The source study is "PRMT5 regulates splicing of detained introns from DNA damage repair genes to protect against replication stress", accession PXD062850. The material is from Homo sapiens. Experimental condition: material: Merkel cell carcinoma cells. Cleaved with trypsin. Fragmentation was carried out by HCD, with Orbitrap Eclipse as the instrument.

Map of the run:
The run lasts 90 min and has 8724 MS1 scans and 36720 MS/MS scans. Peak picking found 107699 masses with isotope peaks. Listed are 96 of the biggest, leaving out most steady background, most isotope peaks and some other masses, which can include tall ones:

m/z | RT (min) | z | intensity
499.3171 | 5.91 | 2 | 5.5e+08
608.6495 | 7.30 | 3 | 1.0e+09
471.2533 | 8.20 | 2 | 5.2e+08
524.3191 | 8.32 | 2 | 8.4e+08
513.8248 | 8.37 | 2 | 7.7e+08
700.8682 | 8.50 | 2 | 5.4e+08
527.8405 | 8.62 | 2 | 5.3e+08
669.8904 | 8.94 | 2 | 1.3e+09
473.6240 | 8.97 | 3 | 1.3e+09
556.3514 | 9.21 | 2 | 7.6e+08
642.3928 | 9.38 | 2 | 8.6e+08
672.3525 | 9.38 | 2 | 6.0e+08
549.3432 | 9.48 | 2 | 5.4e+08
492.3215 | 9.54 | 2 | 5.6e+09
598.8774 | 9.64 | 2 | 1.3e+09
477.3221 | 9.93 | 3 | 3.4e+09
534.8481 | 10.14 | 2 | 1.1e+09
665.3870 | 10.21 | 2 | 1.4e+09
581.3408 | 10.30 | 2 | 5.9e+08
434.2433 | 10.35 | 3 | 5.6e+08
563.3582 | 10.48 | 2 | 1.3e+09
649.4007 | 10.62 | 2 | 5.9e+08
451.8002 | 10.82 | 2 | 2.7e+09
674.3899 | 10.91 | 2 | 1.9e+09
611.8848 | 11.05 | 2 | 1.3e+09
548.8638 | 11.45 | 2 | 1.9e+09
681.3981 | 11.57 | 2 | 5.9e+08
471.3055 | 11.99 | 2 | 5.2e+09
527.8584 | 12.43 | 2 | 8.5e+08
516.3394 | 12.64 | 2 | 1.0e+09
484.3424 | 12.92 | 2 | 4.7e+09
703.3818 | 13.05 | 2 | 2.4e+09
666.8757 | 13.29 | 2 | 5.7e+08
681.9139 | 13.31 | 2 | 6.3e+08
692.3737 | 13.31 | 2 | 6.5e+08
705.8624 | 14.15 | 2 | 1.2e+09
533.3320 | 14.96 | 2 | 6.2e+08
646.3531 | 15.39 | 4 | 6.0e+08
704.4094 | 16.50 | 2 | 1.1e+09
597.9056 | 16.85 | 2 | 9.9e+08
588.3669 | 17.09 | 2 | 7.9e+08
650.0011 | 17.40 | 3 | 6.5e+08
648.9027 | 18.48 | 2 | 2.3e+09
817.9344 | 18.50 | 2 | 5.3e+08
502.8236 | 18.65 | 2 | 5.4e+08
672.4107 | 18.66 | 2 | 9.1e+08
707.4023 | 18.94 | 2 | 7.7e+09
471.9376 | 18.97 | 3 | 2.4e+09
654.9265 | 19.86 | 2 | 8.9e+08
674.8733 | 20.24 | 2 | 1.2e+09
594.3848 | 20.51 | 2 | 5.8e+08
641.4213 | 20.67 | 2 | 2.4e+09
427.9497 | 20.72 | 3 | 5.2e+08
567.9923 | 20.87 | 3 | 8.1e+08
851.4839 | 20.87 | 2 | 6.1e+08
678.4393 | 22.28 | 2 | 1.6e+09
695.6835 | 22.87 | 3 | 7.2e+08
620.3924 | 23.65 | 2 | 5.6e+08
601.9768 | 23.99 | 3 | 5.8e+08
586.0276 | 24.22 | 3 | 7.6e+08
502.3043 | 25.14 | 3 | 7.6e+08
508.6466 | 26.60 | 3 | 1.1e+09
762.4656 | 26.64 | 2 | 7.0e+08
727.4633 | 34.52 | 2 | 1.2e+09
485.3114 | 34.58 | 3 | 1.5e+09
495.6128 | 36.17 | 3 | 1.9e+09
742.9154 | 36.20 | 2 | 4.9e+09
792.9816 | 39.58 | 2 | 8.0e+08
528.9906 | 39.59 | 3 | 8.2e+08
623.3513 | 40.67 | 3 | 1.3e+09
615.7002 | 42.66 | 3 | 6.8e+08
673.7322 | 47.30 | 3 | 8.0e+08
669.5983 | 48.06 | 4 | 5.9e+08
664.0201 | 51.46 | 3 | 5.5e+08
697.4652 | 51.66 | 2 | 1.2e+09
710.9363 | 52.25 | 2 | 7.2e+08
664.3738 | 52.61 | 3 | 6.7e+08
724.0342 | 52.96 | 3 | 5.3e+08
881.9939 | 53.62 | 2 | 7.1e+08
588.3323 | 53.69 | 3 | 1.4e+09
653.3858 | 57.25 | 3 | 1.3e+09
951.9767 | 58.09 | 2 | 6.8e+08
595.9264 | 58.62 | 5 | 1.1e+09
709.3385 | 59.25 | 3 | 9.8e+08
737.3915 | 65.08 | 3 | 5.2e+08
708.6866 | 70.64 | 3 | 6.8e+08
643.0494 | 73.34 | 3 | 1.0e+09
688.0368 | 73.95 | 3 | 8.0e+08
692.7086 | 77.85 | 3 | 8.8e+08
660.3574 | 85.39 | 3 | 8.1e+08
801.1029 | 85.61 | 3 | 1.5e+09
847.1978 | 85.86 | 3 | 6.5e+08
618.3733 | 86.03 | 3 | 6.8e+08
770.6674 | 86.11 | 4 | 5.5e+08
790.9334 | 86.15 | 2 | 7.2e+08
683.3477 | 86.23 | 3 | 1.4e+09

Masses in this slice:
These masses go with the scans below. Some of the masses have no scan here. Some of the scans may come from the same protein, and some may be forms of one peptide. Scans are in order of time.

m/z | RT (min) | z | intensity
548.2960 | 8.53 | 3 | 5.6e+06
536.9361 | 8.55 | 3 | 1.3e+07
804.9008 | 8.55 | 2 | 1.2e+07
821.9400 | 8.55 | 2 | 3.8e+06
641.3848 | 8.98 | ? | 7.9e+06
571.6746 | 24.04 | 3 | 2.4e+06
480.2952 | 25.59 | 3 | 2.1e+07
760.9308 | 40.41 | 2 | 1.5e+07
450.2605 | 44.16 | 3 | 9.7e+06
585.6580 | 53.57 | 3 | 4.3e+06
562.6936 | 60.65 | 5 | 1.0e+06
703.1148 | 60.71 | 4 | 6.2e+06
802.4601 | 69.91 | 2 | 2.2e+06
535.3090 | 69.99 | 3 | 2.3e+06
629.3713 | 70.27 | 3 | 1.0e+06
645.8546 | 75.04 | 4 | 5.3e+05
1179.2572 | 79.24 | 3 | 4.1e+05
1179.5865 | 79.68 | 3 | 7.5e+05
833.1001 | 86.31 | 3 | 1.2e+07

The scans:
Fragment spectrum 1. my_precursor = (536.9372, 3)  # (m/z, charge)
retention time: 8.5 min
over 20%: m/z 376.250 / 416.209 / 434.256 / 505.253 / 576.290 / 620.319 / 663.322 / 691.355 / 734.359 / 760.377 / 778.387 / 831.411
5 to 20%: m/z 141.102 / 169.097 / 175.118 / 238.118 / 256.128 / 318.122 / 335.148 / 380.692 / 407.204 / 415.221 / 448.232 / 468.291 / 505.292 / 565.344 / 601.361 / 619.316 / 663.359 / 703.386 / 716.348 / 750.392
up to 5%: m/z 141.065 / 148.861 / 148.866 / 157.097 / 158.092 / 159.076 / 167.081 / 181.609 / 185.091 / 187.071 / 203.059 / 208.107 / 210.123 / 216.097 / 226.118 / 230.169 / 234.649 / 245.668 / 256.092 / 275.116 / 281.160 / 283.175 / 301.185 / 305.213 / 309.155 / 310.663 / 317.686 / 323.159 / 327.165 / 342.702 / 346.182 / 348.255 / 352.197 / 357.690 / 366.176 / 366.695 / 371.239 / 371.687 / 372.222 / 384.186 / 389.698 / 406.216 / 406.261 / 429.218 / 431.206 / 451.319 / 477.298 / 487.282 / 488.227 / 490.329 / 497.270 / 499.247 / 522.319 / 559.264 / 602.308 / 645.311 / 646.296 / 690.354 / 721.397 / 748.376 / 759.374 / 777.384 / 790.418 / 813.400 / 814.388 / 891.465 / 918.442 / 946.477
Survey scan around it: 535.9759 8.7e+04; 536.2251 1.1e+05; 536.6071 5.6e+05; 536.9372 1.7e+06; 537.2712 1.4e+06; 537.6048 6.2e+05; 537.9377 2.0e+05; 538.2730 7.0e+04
Explained peaks: 175.118 [y_1], 335.148 [y_2], 448.232 [y_3], 505.253 [y_4], 576.290 [y_5], 663.322 [y_6], 734.359 [y_7], 831.411 [y_8], 416.209 [y_8++], 918.442 [y_9], 434.256 [b_1], 505.292 [b_2], 620.319 [b_3], 691.355 [b_4], 778.387 [b_5], 946.477 [b_7], 158.092 [y_1-NH3], 318.122 [y_2-NH3], 431.206 [y_3-NH3], 488.227 [y_4-NH3], 559.264 [y_5-NH3], 645.311 [y_6-H2O], 646.296 [y_6-NH3], 323.159 [y_6-H2O++], 716.348 [y_7-H2O], 813.400 [y_8-H2O], 814.388 [y_8-NH3], 407.204 [y_8-H2O++], 487.282 [b_2-H2O], 602.308 [b_3-H2O], 760.377 [b_5-H2O], 406.261 [a_1], 477.298 [a_2], 663.359 [a_4], 750.392 [a_5], 141.065 [internal-AS-H2O], 141.102 [internal-PA-CO], 157.097 [internal-SP-CO], 159.076 [internal-AS], 167.081 [internal-SP-H2O], 169.097 [internal-PA], 185.091 [internal-SP], 187.071 [internal-AD], 216.097 [internal-SAG], 238.118 [internal-ASP-H2O], 256.128 [internal-ASP], 327.165 [internal-ASPA], 384.186 [internal-PASAG], 497.270 [internal-PASAGI], 305.213 [whole tag]
Sequence: (+304.21)-EADASPASAGIC(+57.02)R
Confidence: confident, 99%
From: Nuclear pore complex protein Nup85 (NUP85, Q9BW27)

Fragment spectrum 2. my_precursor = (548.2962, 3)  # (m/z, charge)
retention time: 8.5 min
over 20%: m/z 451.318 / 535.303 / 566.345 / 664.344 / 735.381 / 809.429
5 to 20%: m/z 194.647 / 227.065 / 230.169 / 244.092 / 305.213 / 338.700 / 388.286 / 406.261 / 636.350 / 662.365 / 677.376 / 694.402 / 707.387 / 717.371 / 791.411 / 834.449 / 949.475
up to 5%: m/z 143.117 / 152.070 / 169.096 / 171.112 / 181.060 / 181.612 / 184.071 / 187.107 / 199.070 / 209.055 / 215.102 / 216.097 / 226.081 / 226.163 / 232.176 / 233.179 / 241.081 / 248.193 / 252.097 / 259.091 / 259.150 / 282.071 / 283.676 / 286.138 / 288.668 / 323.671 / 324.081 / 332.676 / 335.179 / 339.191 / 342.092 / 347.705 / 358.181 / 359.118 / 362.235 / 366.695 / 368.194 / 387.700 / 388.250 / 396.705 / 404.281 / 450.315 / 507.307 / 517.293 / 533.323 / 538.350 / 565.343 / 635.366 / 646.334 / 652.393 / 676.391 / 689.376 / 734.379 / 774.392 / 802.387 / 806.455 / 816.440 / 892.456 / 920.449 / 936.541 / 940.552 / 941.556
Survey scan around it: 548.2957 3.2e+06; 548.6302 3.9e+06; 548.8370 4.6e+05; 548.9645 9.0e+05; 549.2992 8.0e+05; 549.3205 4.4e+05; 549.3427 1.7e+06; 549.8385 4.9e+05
Explained peaks: 451.318 [y_1], 226.163 [y_1++], 566.345 [y_2], 283.676 [y_2++], 694.402 [y_3], 347.705 [y_3++], 809.429 [y_4], 406.261 [b_1], 535.303 [b_2], 664.344 [b_3], 735.381 [b_4], 834.449 [b_5], 949.475 [b_6], 676.391 [y_3-H2O], 677.376 [y_3-NH3], 338.700 [y_3-H2O++], 339.191 [y_3-NH3++], 791.411 [y_4-H2O], 396.705 [y_4-NH3++], 517.293 [b_2-H2O], 646.334 [b_3-H2O], 717.371 [b_4-H2O], 816.440 [b_5-H2O], 507.307 [a_2], 636.350 [a_3], 707.387 [a_4], 806.455 [a_5], 143.117 [internal-AV-CO], 171.112 [internal-AV], 187.107 [internal-VD-CO], 215.102 [internal-VD], 216.097 [internal-DQ-CO], 241.081 [internal-EE-H2O], 244.092 [internal-DQ], 259.091 [internal-EE], 286.138 [internal-AVD], 359.118 [internal-DQD], 305.213 [whole tag]
Sequence: (+304.21)-TEEAVDQDK(+304.21)
Confidence: confident, 99%
From: Medium-chain acyl-CoA ligase ACSF2, mitochondrial (ACSF2, Q96CM8)

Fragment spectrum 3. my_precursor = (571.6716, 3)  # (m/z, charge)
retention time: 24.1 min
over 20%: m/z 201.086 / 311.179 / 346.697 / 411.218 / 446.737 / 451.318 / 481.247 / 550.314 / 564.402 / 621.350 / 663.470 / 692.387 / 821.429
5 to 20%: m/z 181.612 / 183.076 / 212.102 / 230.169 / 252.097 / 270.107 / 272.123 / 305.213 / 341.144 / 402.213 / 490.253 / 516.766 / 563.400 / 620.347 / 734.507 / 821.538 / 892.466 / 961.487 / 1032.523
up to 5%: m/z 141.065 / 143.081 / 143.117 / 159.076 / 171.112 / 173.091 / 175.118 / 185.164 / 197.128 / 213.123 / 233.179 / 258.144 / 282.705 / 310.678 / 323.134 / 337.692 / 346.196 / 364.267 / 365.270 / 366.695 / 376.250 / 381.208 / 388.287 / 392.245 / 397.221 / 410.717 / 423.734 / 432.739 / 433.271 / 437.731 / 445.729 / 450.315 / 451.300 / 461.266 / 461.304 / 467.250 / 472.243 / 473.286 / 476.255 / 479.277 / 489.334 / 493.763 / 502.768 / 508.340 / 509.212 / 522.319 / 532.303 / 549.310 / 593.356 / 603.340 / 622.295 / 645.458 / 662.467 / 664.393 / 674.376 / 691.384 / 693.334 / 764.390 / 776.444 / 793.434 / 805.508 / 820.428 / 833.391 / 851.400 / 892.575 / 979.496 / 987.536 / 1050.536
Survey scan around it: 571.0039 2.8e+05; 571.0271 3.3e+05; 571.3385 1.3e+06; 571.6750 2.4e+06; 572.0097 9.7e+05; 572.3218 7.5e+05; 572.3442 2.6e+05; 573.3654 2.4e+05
Explained peaks: 451.318 [y_1], 564.402 [y_2], 282.705 [y_2++], 663.470 [y_3], 734.507 [y_4], 821.538 [y_5], 892.575 [y_6], 392.245 [b_1], 479.277 [b_2], 550.314 [b_3], 621.350 [b_4], 692.387 [b_5], 821.429 [b_6], 892.466 [b_7], 979.496 [b_8], 1050.536 [b_9], 645.458 [y_3-H2O], 461.266 [b_2-H2O], 532.303 [b_3-H2O], 603.340 [b_4-H2O], 674.376 [b_5-H2O], 961.487 [b_8-H2O], 1032.523 [b_9-H2O], 522.319 [a_3], 593.356 [a_4], 664.393 [a_5], 793.434 [a_6], 141.065 [internal-SA-H2O], 143.081 [internal-AA], 143.117 [internal-AV-CO], 159.076 [internal-SA], 171.112 [internal-AV], 173.091 [internal-AE-CO], 183.076 [internal-AE-H2O], 201.086 [internal-AE], 258.144 [internal-SAV], 272.123 [internal-AAE], 305.213 [whole tag]
Sequence: (+304.21)-SSAAAEASAVLK(+304.21)
Confidence: confident, 99%
From: Alanine aminotransferase 2 (GPT2, Q8TD30)

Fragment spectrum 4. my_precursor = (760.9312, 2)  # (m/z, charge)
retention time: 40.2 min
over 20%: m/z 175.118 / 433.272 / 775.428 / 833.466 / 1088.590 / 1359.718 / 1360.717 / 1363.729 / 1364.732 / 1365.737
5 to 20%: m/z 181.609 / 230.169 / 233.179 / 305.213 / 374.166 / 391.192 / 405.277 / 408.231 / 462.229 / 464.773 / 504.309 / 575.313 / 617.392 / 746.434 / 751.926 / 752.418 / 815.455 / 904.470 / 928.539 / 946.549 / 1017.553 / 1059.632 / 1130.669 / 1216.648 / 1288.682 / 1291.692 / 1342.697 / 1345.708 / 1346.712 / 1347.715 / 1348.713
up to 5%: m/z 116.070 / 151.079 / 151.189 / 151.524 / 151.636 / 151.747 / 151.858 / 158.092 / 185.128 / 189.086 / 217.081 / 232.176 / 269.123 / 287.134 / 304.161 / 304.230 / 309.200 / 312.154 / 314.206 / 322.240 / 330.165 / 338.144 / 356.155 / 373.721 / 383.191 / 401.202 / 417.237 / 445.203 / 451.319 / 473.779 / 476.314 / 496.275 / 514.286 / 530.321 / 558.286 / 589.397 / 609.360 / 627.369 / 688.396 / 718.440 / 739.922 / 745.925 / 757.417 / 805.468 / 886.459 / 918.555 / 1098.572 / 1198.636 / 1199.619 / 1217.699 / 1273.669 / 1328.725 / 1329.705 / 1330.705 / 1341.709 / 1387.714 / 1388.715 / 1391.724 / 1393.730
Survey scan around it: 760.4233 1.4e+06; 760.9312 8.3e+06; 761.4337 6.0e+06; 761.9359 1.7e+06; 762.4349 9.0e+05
Explained peaks: 175.118 [y_1], 304.161 [y_2], 391.192 [y_3], 462.229 [y_4], 575.313 [y_5], 688.396 [y_6], 775.428 [y_7], 904.470 [y_8], 1017.553 [y_9], 1088.590 [y_10], 433.272 [b_1], 504.309 [b_2], 617.392 [b_3], 746.434 [b_4], 833.466 [b_5], 946.549 [b_6], 1059.632 [b_7], 1130.669 [b_8], 1217.699 [b_9], 158.092 [y_1-NH3], 287.134 [y_2-NH3], 374.166 [y_3-NH3], 445.203 [y_4-NH3], 558.286 [y_5-NH3], 757.417 [y_7-H2O], 886.459 [y_8-H2O], 815.455 [b_5-H2O], 928.539 [b_6-H2O], 1328.725 [b_10-H2O], 1329.705 [b_10-NH3], 405.277 [a_1], 476.314 [a_2], 589.397 [a_3], 718.440 [a_4], 805.468 [a_5], 918.555 [a_6], 751.926 [prec-H2O++], 752.418 [prec-NH3++], 312.154 [internal-LES-H2O], 314.206 [internal-SIL], 330.165 [internal-LES], 401.202 [internal-ALES], 305.213 [whole tag]
Sequence: (+304.21)-QALESILASER
Confidence: confident, 99%
From: Rab3 GTPase-activating protein non-catalytic subunit (RAB3GAP2, Q9H2M9)

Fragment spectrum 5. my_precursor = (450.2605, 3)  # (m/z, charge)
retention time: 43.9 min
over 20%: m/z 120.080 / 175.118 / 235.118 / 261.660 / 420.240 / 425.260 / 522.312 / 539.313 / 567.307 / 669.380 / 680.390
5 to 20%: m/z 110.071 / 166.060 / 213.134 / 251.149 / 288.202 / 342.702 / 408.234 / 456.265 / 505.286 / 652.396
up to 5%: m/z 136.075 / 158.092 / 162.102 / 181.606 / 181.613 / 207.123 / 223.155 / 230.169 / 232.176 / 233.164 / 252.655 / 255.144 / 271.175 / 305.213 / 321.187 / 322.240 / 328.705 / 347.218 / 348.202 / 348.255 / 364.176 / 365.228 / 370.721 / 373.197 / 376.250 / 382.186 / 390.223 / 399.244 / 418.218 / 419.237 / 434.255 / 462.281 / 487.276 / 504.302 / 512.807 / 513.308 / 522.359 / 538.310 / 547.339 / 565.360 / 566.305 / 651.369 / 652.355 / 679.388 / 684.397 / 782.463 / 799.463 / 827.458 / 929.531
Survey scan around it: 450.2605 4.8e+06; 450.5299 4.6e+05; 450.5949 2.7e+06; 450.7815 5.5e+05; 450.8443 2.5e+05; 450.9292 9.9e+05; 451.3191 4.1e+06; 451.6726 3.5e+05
Explained peaks: 175.118 [y_1], 288.202 [y_2], 425.260 [y_3], 213.134 [y_3++], 522.312 [y_4], 261.660 [y_4++], 669.380 [y_5], 782.463 [y_6], 929.531 [y_7], 420.240 [b_1], 567.307 [b_2], 680.390 [b_3], 827.458 [b_4], 158.092 [y_1-NH3], 271.175 [y_2-NH3], 408.234 [y_3-NH3], 504.302 [y_4-H2O], 505.286 [y_4-NH3], 652.355 [y_5-NH3], 539.313 [a_2], 652.396 [a_3], 799.463 [a_4], 207.123 [internal-PH-CO], 223.155 [internal-HL-CO], 235.118 [internal-PH], 251.149 [internal-HL], 348.202 [internal-PHL], 382.186 [internal-FPH], 110.071 [imm H], 120.080 [imm F], 305.213 [whole tag]
Sequence: (+304.21)-DFLFPHLR
Confidence: confident, 99%
From: Rab3 GTPase-activating protein non-catalytic subunit (RAB3GAP2, Q9H2M9)

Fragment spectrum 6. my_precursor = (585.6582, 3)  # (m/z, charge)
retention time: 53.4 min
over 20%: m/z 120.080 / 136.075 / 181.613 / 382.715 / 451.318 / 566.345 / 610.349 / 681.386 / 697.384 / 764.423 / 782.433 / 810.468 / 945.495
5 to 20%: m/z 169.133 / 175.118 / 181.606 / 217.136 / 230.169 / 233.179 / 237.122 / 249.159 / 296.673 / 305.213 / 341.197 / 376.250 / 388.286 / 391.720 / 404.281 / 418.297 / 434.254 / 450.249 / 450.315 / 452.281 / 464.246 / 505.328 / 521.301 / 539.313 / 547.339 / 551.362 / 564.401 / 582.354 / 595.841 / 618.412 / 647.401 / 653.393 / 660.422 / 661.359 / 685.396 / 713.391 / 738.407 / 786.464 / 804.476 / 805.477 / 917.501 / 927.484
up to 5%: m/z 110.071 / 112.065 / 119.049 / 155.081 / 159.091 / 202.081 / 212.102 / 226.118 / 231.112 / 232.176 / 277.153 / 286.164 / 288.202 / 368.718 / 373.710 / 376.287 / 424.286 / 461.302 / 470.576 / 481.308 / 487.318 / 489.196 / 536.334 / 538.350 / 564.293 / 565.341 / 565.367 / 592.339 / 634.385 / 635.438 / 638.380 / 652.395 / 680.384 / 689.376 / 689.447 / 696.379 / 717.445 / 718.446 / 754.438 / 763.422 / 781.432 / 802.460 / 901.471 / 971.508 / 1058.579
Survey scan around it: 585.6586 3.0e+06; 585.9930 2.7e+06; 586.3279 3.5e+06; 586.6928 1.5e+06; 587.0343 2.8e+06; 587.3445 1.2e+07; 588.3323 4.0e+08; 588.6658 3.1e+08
Explained peaks: 451.318 [y_1], 566.345 [y_2], 697.384 [y_3], 810.468 [y_4], 452.281 [b_1], 539.313 [b_2], 610.349 [b_3], 681.386 [b_4], 782.433 [b_5], 945.495 [b_6], 1058.579 [b_7], 521.301 [b_2-H2O], 592.339 [b_3-H2O], 764.423 [b_5-H2O], 927.484 [b_6-H2O], 424.286 [a_1], 582.354 [a_3], 653.393 [a_4], 754.438 [a_5], 917.501 [a_6], 249.159 [internal-YL-CO], 277.153 [internal-YL], 120.080 [imm F], 136.075 [imm Y], 305.213 [whole tag]
Sequence: (+304.21)-FSAATYLMDK(+304.21)
Confidence: confident, 99%
From: Rab3 GTPase-activating protein non-catalytic subunit (RAB3GAP2, Q9H2M9)

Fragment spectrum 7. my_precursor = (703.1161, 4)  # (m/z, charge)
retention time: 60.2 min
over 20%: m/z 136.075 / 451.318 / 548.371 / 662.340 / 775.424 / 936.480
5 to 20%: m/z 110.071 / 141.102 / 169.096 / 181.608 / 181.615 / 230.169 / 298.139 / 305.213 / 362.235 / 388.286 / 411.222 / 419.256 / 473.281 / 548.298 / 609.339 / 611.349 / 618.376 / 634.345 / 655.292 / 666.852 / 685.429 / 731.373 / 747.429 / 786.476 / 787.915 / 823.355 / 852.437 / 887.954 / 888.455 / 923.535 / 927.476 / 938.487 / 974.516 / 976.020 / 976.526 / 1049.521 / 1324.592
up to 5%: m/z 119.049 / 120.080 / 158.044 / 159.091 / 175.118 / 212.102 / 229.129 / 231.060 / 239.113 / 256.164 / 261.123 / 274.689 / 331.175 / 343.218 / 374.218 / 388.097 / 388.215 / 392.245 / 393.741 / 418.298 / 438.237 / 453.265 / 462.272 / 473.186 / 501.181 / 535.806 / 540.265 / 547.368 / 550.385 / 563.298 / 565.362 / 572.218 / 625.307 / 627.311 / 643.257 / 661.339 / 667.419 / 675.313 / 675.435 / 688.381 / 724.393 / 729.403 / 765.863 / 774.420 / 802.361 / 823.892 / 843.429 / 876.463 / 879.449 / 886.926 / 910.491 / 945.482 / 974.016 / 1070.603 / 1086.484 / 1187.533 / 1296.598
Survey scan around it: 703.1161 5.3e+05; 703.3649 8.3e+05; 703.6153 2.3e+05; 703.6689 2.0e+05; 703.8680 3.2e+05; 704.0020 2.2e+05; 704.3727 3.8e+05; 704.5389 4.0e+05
Explained peaks: 451.318 [y_1], 548.371 [y_2], 274.689 [y_2++], 685.429 [y_3], 343.218 [y_3++], 786.476 [y_4], 393.741 [y_4++], 923.535 [y_5], 462.272 [y_5++], 1070.603 [y_6], 535.806 [y_6++], 609.339 [y_7++], 666.852 [y_8++], 731.373 [y_9++], 787.915 [y_10++], 852.437 [y_11++], 887.954 [y_12++], 936.480 [y_13++], 362.235 [b_1], 419.256 [b_2], 548.298 [b_3], 662.340 [b_4], 775.424 [b_5], 938.487 [b_6], 667.419 [y_3-H2O], 453.265 [y_5-H2O++], 843.429 [y_11-H2O++], 879.449 [y_12-NH3++], 927.476 [y_13-H2O++], 634.345 [a_4], 747.429 [a_5], 910.491 [a_6], 141.102 [internal-PA-CO], 169.096 [internal-PA], 239.113 [internal-HT], 261.123 [internal-YP], 298.139 [internal-PAE], 411.222 [internal-PAEL], 540.265 [internal-PAELE], 655.292 [internal-PAELED], 110.071 [imm H], 120.080 [imm F], 136.075 [imm Y], 305.213 [whole tag], 888.455 [y_12++ isotope]
Sequence: (+304.21)-GGENIYPAELEDFFHTHPK(+304.21)
Confidence: confident, 99%
From: Medium-chain acyl-CoA ligase ACSF2, mitochondrial (ACSF2, Q96CM8)

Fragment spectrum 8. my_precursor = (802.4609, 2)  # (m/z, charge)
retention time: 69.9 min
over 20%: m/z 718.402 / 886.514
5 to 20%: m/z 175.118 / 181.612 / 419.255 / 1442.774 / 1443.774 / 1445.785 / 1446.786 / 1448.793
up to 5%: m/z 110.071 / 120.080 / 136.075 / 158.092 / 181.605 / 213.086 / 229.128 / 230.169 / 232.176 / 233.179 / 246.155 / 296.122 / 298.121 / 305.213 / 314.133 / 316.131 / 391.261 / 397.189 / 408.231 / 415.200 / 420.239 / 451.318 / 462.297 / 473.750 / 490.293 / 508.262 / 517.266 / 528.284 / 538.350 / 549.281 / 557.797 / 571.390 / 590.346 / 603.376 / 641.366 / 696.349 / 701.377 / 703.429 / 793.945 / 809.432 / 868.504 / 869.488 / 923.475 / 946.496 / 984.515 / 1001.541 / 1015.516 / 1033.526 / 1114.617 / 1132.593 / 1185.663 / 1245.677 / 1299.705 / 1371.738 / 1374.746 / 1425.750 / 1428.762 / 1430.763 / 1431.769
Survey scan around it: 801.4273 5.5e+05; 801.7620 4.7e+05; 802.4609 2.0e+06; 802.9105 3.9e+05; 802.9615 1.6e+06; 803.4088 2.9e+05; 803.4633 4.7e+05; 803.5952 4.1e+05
Explained peaks: 175.118 [y_1], 246.155 [y_2], 571.390 [y_5], 886.514 [y_8], 1001.541 [y_9], 1114.617 [y_10], 1185.663 [y_11], 419.255 [b_1], 490.293 [b_2], 603.376 [b_3], 718.402 [b_4], 946.496 [b_6], 1033.526 [b_7], 1132.593 [b_8], 1245.677 [b_9], 158.092 [y_1-NH3], 229.128 [y_2-NH3], 868.504 [y_8-H2O], 869.488 [y_8-NH3], 984.515 [y_9-NH3], 701.377 [b_4-NH3], 1015.516 [b_7-H2O], 391.261 [a_1], 462.297 [a_2], 793.945 [prec-NH3++], 213.086 [internal-DP], 298.121 [internal-PMS-H2O], 316.131 [internal-PMS], 415.200 [internal-PMSV], 528.284 [internal-PMSVL], 641.366 [internal-PMSVLL], 305.213 [whole tag]
Sequence: (+304.21)-NALDPMSVLLAR
Confidence: confident, 99%
From: Lysosomal Pro-X carboxypeptidase (PRCP, P42785)

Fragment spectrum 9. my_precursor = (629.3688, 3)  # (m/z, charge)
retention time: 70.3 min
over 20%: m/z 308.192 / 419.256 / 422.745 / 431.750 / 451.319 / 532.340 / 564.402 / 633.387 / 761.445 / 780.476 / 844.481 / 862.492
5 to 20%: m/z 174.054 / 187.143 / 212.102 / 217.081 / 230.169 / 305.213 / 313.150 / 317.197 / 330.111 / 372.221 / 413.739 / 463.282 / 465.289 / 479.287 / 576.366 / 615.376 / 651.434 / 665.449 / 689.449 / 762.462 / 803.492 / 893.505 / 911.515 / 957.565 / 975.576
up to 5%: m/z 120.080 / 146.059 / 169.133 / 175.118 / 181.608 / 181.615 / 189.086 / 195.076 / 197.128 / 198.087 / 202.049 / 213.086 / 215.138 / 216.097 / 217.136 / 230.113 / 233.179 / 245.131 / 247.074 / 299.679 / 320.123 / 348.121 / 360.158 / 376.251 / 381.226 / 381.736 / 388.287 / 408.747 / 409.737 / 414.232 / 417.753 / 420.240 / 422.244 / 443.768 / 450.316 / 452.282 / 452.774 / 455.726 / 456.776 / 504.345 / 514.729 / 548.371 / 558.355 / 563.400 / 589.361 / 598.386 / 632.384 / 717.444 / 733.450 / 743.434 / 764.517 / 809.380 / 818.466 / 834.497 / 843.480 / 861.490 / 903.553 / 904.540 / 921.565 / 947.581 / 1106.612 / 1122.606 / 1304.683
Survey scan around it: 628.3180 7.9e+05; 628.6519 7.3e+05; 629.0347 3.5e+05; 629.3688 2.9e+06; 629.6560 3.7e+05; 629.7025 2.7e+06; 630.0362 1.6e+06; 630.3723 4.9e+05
Explained peaks: 451.319 [y_1], 564.402 [y_2], 665.449 [y_3], 780.476 [y_4], 911.515 [y_5], 419.256 [b_1], 532.340 [b_2], 633.387 [b_3], 761.445 [b_4], 862.492 [b_5], 975.576 [b_6], 1106.612 [b_7], 762.462 [y_4-H2O], 381.736 [y_4-H2O++], 893.505 [y_5-H2O], 615.376 [b_3-H2O], 743.434 [b_4-H2O], 844.481 [b_5-H2O], 957.565 [b_6-H2O], 1304.683 [b_9-H2O], 504.345 [a_2], 733.450 [a_4], 834.497 [a_5], 947.581 [a_6], 187.143 [internal-IT-CO], 189.086 [internal-DT-CO], 197.128 [internal-IT-H2O], 212.102 [internal-TQ-H2O], 215.138 [internal-IT], 217.081 [internal-DT], 217.136 [internal-LM-CO], 230.113 [internal-TQ], 245.131 [internal-LM], 247.074 [internal-MD], 330.111 [internal-MDT-H2O], 348.121 [internal-MDT], 360.158 [internal-LMD], 305.213 [whole tag]
Sequence: (+304.21)-NITQTLMDTLK(+304.21)
Confidence: confident, 99%
From: Rab3 GTPase-activating protein non-catalytic subunit (RAB3GAP2, Q9H2M9)

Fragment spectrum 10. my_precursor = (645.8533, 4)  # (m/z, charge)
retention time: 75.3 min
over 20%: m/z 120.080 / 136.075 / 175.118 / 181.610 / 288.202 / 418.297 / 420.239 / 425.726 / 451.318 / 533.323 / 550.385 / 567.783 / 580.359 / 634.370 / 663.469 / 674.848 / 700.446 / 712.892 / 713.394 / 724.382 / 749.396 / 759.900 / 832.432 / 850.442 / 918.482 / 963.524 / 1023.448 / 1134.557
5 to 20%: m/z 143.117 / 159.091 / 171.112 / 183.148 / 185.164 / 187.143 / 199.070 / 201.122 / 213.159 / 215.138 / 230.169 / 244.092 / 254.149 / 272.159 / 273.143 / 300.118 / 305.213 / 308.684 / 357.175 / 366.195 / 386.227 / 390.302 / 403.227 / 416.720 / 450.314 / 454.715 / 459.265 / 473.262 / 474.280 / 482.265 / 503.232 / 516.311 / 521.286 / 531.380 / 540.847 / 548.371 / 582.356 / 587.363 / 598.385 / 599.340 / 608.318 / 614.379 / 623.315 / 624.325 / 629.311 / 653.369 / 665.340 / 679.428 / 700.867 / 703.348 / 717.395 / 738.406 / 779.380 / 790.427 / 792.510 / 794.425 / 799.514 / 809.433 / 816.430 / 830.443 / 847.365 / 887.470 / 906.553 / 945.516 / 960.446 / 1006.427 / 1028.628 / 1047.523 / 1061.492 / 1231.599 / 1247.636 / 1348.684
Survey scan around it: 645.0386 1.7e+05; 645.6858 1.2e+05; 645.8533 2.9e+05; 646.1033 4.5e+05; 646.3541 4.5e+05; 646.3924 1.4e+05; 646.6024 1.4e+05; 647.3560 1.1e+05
Explained peaks: 175.118 [y_1], 288.202 [y_2], 403.227 [y_3], 516.311 [y_4], 653.369 [y_5], 790.427 [y_6], 918.482 [y_8], 1047.523 [y_9], 1134.557 [y_10], 567.783 [y_10++], 1247.636 [y_11], 624.325 [y_11++], 1348.684 [y_12], 674.848 [y_12++], 724.382 [y_13++], 759.900 [y_14++], 809.433 [y_15++], 420.239 [b_1], 533.323 [b_2], 634.370 [b_3], 749.396 [b_4], 850.442 [b_5], 963.524 [b_6], 832.432 [b_5-H2O], 945.516 [b_6-H2O], 254.149 [internal-AVT-H2O], 272.159 [internal-AVT], 503.232 [internal-HHLD], 305.213 [whole tag]
Sequence: (+304.21)-DITDTLVAVTISEGAHHLDLR
Confidence: confident, 99%
From: Lysosomal Pro-X carboxypeptidase (PRCP, P42785)

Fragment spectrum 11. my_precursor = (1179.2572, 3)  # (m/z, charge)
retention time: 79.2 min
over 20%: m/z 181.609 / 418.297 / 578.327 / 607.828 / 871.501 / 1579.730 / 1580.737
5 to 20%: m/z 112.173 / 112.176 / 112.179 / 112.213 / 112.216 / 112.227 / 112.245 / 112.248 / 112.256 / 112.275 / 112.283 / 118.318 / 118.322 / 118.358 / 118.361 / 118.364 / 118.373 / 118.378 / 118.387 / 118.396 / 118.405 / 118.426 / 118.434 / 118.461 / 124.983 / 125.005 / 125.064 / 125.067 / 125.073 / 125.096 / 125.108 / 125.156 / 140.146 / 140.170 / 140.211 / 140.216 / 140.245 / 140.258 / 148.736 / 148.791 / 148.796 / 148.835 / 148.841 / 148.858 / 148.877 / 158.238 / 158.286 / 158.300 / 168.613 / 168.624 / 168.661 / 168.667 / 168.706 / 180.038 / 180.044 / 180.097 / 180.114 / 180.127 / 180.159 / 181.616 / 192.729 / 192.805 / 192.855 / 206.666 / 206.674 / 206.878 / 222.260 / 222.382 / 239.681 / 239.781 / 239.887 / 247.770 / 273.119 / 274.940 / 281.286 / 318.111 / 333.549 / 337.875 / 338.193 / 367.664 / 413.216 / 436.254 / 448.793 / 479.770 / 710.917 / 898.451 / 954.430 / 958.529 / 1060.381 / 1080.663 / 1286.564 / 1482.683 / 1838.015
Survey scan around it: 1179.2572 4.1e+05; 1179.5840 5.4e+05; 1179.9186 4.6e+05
Explained peaks: 1286.564 [y_11], 1482.683 [y_13], 1579.730 [y_14], 418.297 [b_1], 578.327 [b_2], 871.501 [b_5], 958.529 [b_6], 1580.737 [y_14 isotope]
Sequence: (+304.21)-LC(+57.02)PPVSGQAAMDIVVNPPVAGEESFEQFSR
Confidence: tentative, 60%
From: Alanine aminotransferase 2 (GPT2, Q8TD30), if the peptide is right

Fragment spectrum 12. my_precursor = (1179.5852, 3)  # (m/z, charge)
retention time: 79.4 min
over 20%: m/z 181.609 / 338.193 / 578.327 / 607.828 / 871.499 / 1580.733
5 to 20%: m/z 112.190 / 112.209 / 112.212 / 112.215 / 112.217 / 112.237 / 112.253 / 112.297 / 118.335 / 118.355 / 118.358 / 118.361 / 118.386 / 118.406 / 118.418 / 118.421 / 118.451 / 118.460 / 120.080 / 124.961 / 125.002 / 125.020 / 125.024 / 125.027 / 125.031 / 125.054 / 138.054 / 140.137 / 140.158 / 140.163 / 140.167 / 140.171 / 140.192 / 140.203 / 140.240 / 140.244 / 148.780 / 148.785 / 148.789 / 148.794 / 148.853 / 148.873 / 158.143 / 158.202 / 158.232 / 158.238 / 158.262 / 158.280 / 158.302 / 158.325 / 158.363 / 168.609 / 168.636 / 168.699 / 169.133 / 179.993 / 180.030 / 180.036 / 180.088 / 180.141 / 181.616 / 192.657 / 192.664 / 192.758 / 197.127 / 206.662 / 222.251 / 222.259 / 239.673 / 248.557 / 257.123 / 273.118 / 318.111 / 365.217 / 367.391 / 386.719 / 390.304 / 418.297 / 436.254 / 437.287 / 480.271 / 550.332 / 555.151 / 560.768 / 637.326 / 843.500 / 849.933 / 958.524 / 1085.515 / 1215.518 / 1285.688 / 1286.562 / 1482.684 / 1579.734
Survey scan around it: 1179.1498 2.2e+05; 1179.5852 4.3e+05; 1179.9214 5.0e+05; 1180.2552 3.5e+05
Explained peaks: 1215.518 [y_10], 1286.562 [y_11], 1482.684 [y_13], 1579.734 [y_14], 418.297 [b_1], 578.327 [b_2], 871.499 [b_5], 958.524 [b_6], 1285.688 [b_10], 390.304 [a_1], 550.332 [a_2], 843.500 [a_5], 120.080 [imm F], 1580.733 [y_14 isotope]
Sequence: (+304.21)-LC(+57.02)PPVSGQAAMDIVVNPPVAGEESFEQFSR selected as M+1
Confidence: fairly confident, 85%
From: Alanine aminotransferase 2 (GPT2, Q8TD30)

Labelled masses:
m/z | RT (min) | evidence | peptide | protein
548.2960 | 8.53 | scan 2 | (+304.21)-TEEAVDQDK(+304.21) | ACSF2
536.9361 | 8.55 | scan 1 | (+304.21)-EADASPASAGIC(+57.02)R | NUP85
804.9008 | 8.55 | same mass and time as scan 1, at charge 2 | (+304.21)-EADASPASAGIC(+57.02)R | NUP85
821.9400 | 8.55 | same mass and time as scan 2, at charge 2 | (+304.21)-TEEAVDQDK(+304.21) | ACSF2
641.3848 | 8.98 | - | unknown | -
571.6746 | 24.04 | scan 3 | (+304.21)-SSAAAEASAVLK(+304.21) | GPT2
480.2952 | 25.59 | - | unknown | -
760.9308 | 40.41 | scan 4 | (+304.21)-QALESILASER | RAB3GAP2
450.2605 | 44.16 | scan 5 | (+304.21)-DFLFPHLR | RAB3GAP2
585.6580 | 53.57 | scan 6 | (+304.21)-FSAATYLMDK(+304.21) | RAB3GAP2
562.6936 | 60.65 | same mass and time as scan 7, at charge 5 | (+304.21)-GGENIYPAELEDFFHTHPK(+304.21) | ACSF2
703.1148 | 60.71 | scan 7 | (+304.21)-GGENIYPAELEDFFHTHPK(+304.21) | ACSF2
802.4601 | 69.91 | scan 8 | (+304.21)-NALDPMSVLLAR | PRCP
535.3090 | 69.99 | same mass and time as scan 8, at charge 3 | (+304.21)-NALDPMSVLLAR | PRCP
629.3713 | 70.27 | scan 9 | (+304.21)-NITQTLMDTLK(+304.21) | RAB3GAP2
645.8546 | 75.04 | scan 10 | (+304.21)-DITDTLVAVTISEGAHHLDLR | PRCP
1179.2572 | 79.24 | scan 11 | (+304.21)-LC(+57.02)PPVSGQAAMDIVVNPPVAGEESFEQFSR (uncertain) | GPT2, if the peptide is right
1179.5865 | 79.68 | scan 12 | (+304.21)-LC(+57.02)PPVSGQAAMDIVVNPPVAGEESFEQFSR selected as M+1 | GPT2
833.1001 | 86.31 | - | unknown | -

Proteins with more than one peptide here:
- Scans 2 and 7: 2 peptides of Medium-chain acyl-CoA ligase ACSF2, mitochondrial (ACSF2, Q96CM8). These scans cover residues 479-487 and 516-534 of its 615 residues.
- Scans 3 and 12: 2 peptides of Alanine aminotransferase 2 (GPT2, Q8TD30). These scans cover residues 25-36 and 375-404 of its 523 residues. Scan 11 may belong here too.
- Scans 4, 5, 6 and 9: 4 peptides of Rab3 GTPase-activating protein non-catalytic subunit (RAB3GAP2, Q9H2M9). These scans cover residues 19-26, 593-603, 611-621 and 1066-1075 of its 1393 residues.
- Scans 8 and 10: 2 peptides of Lysosomal Pro-X carboxypeptidase (PRCP, P42785). These scans cover residues 440-460 and 463-474 of its 496 residues.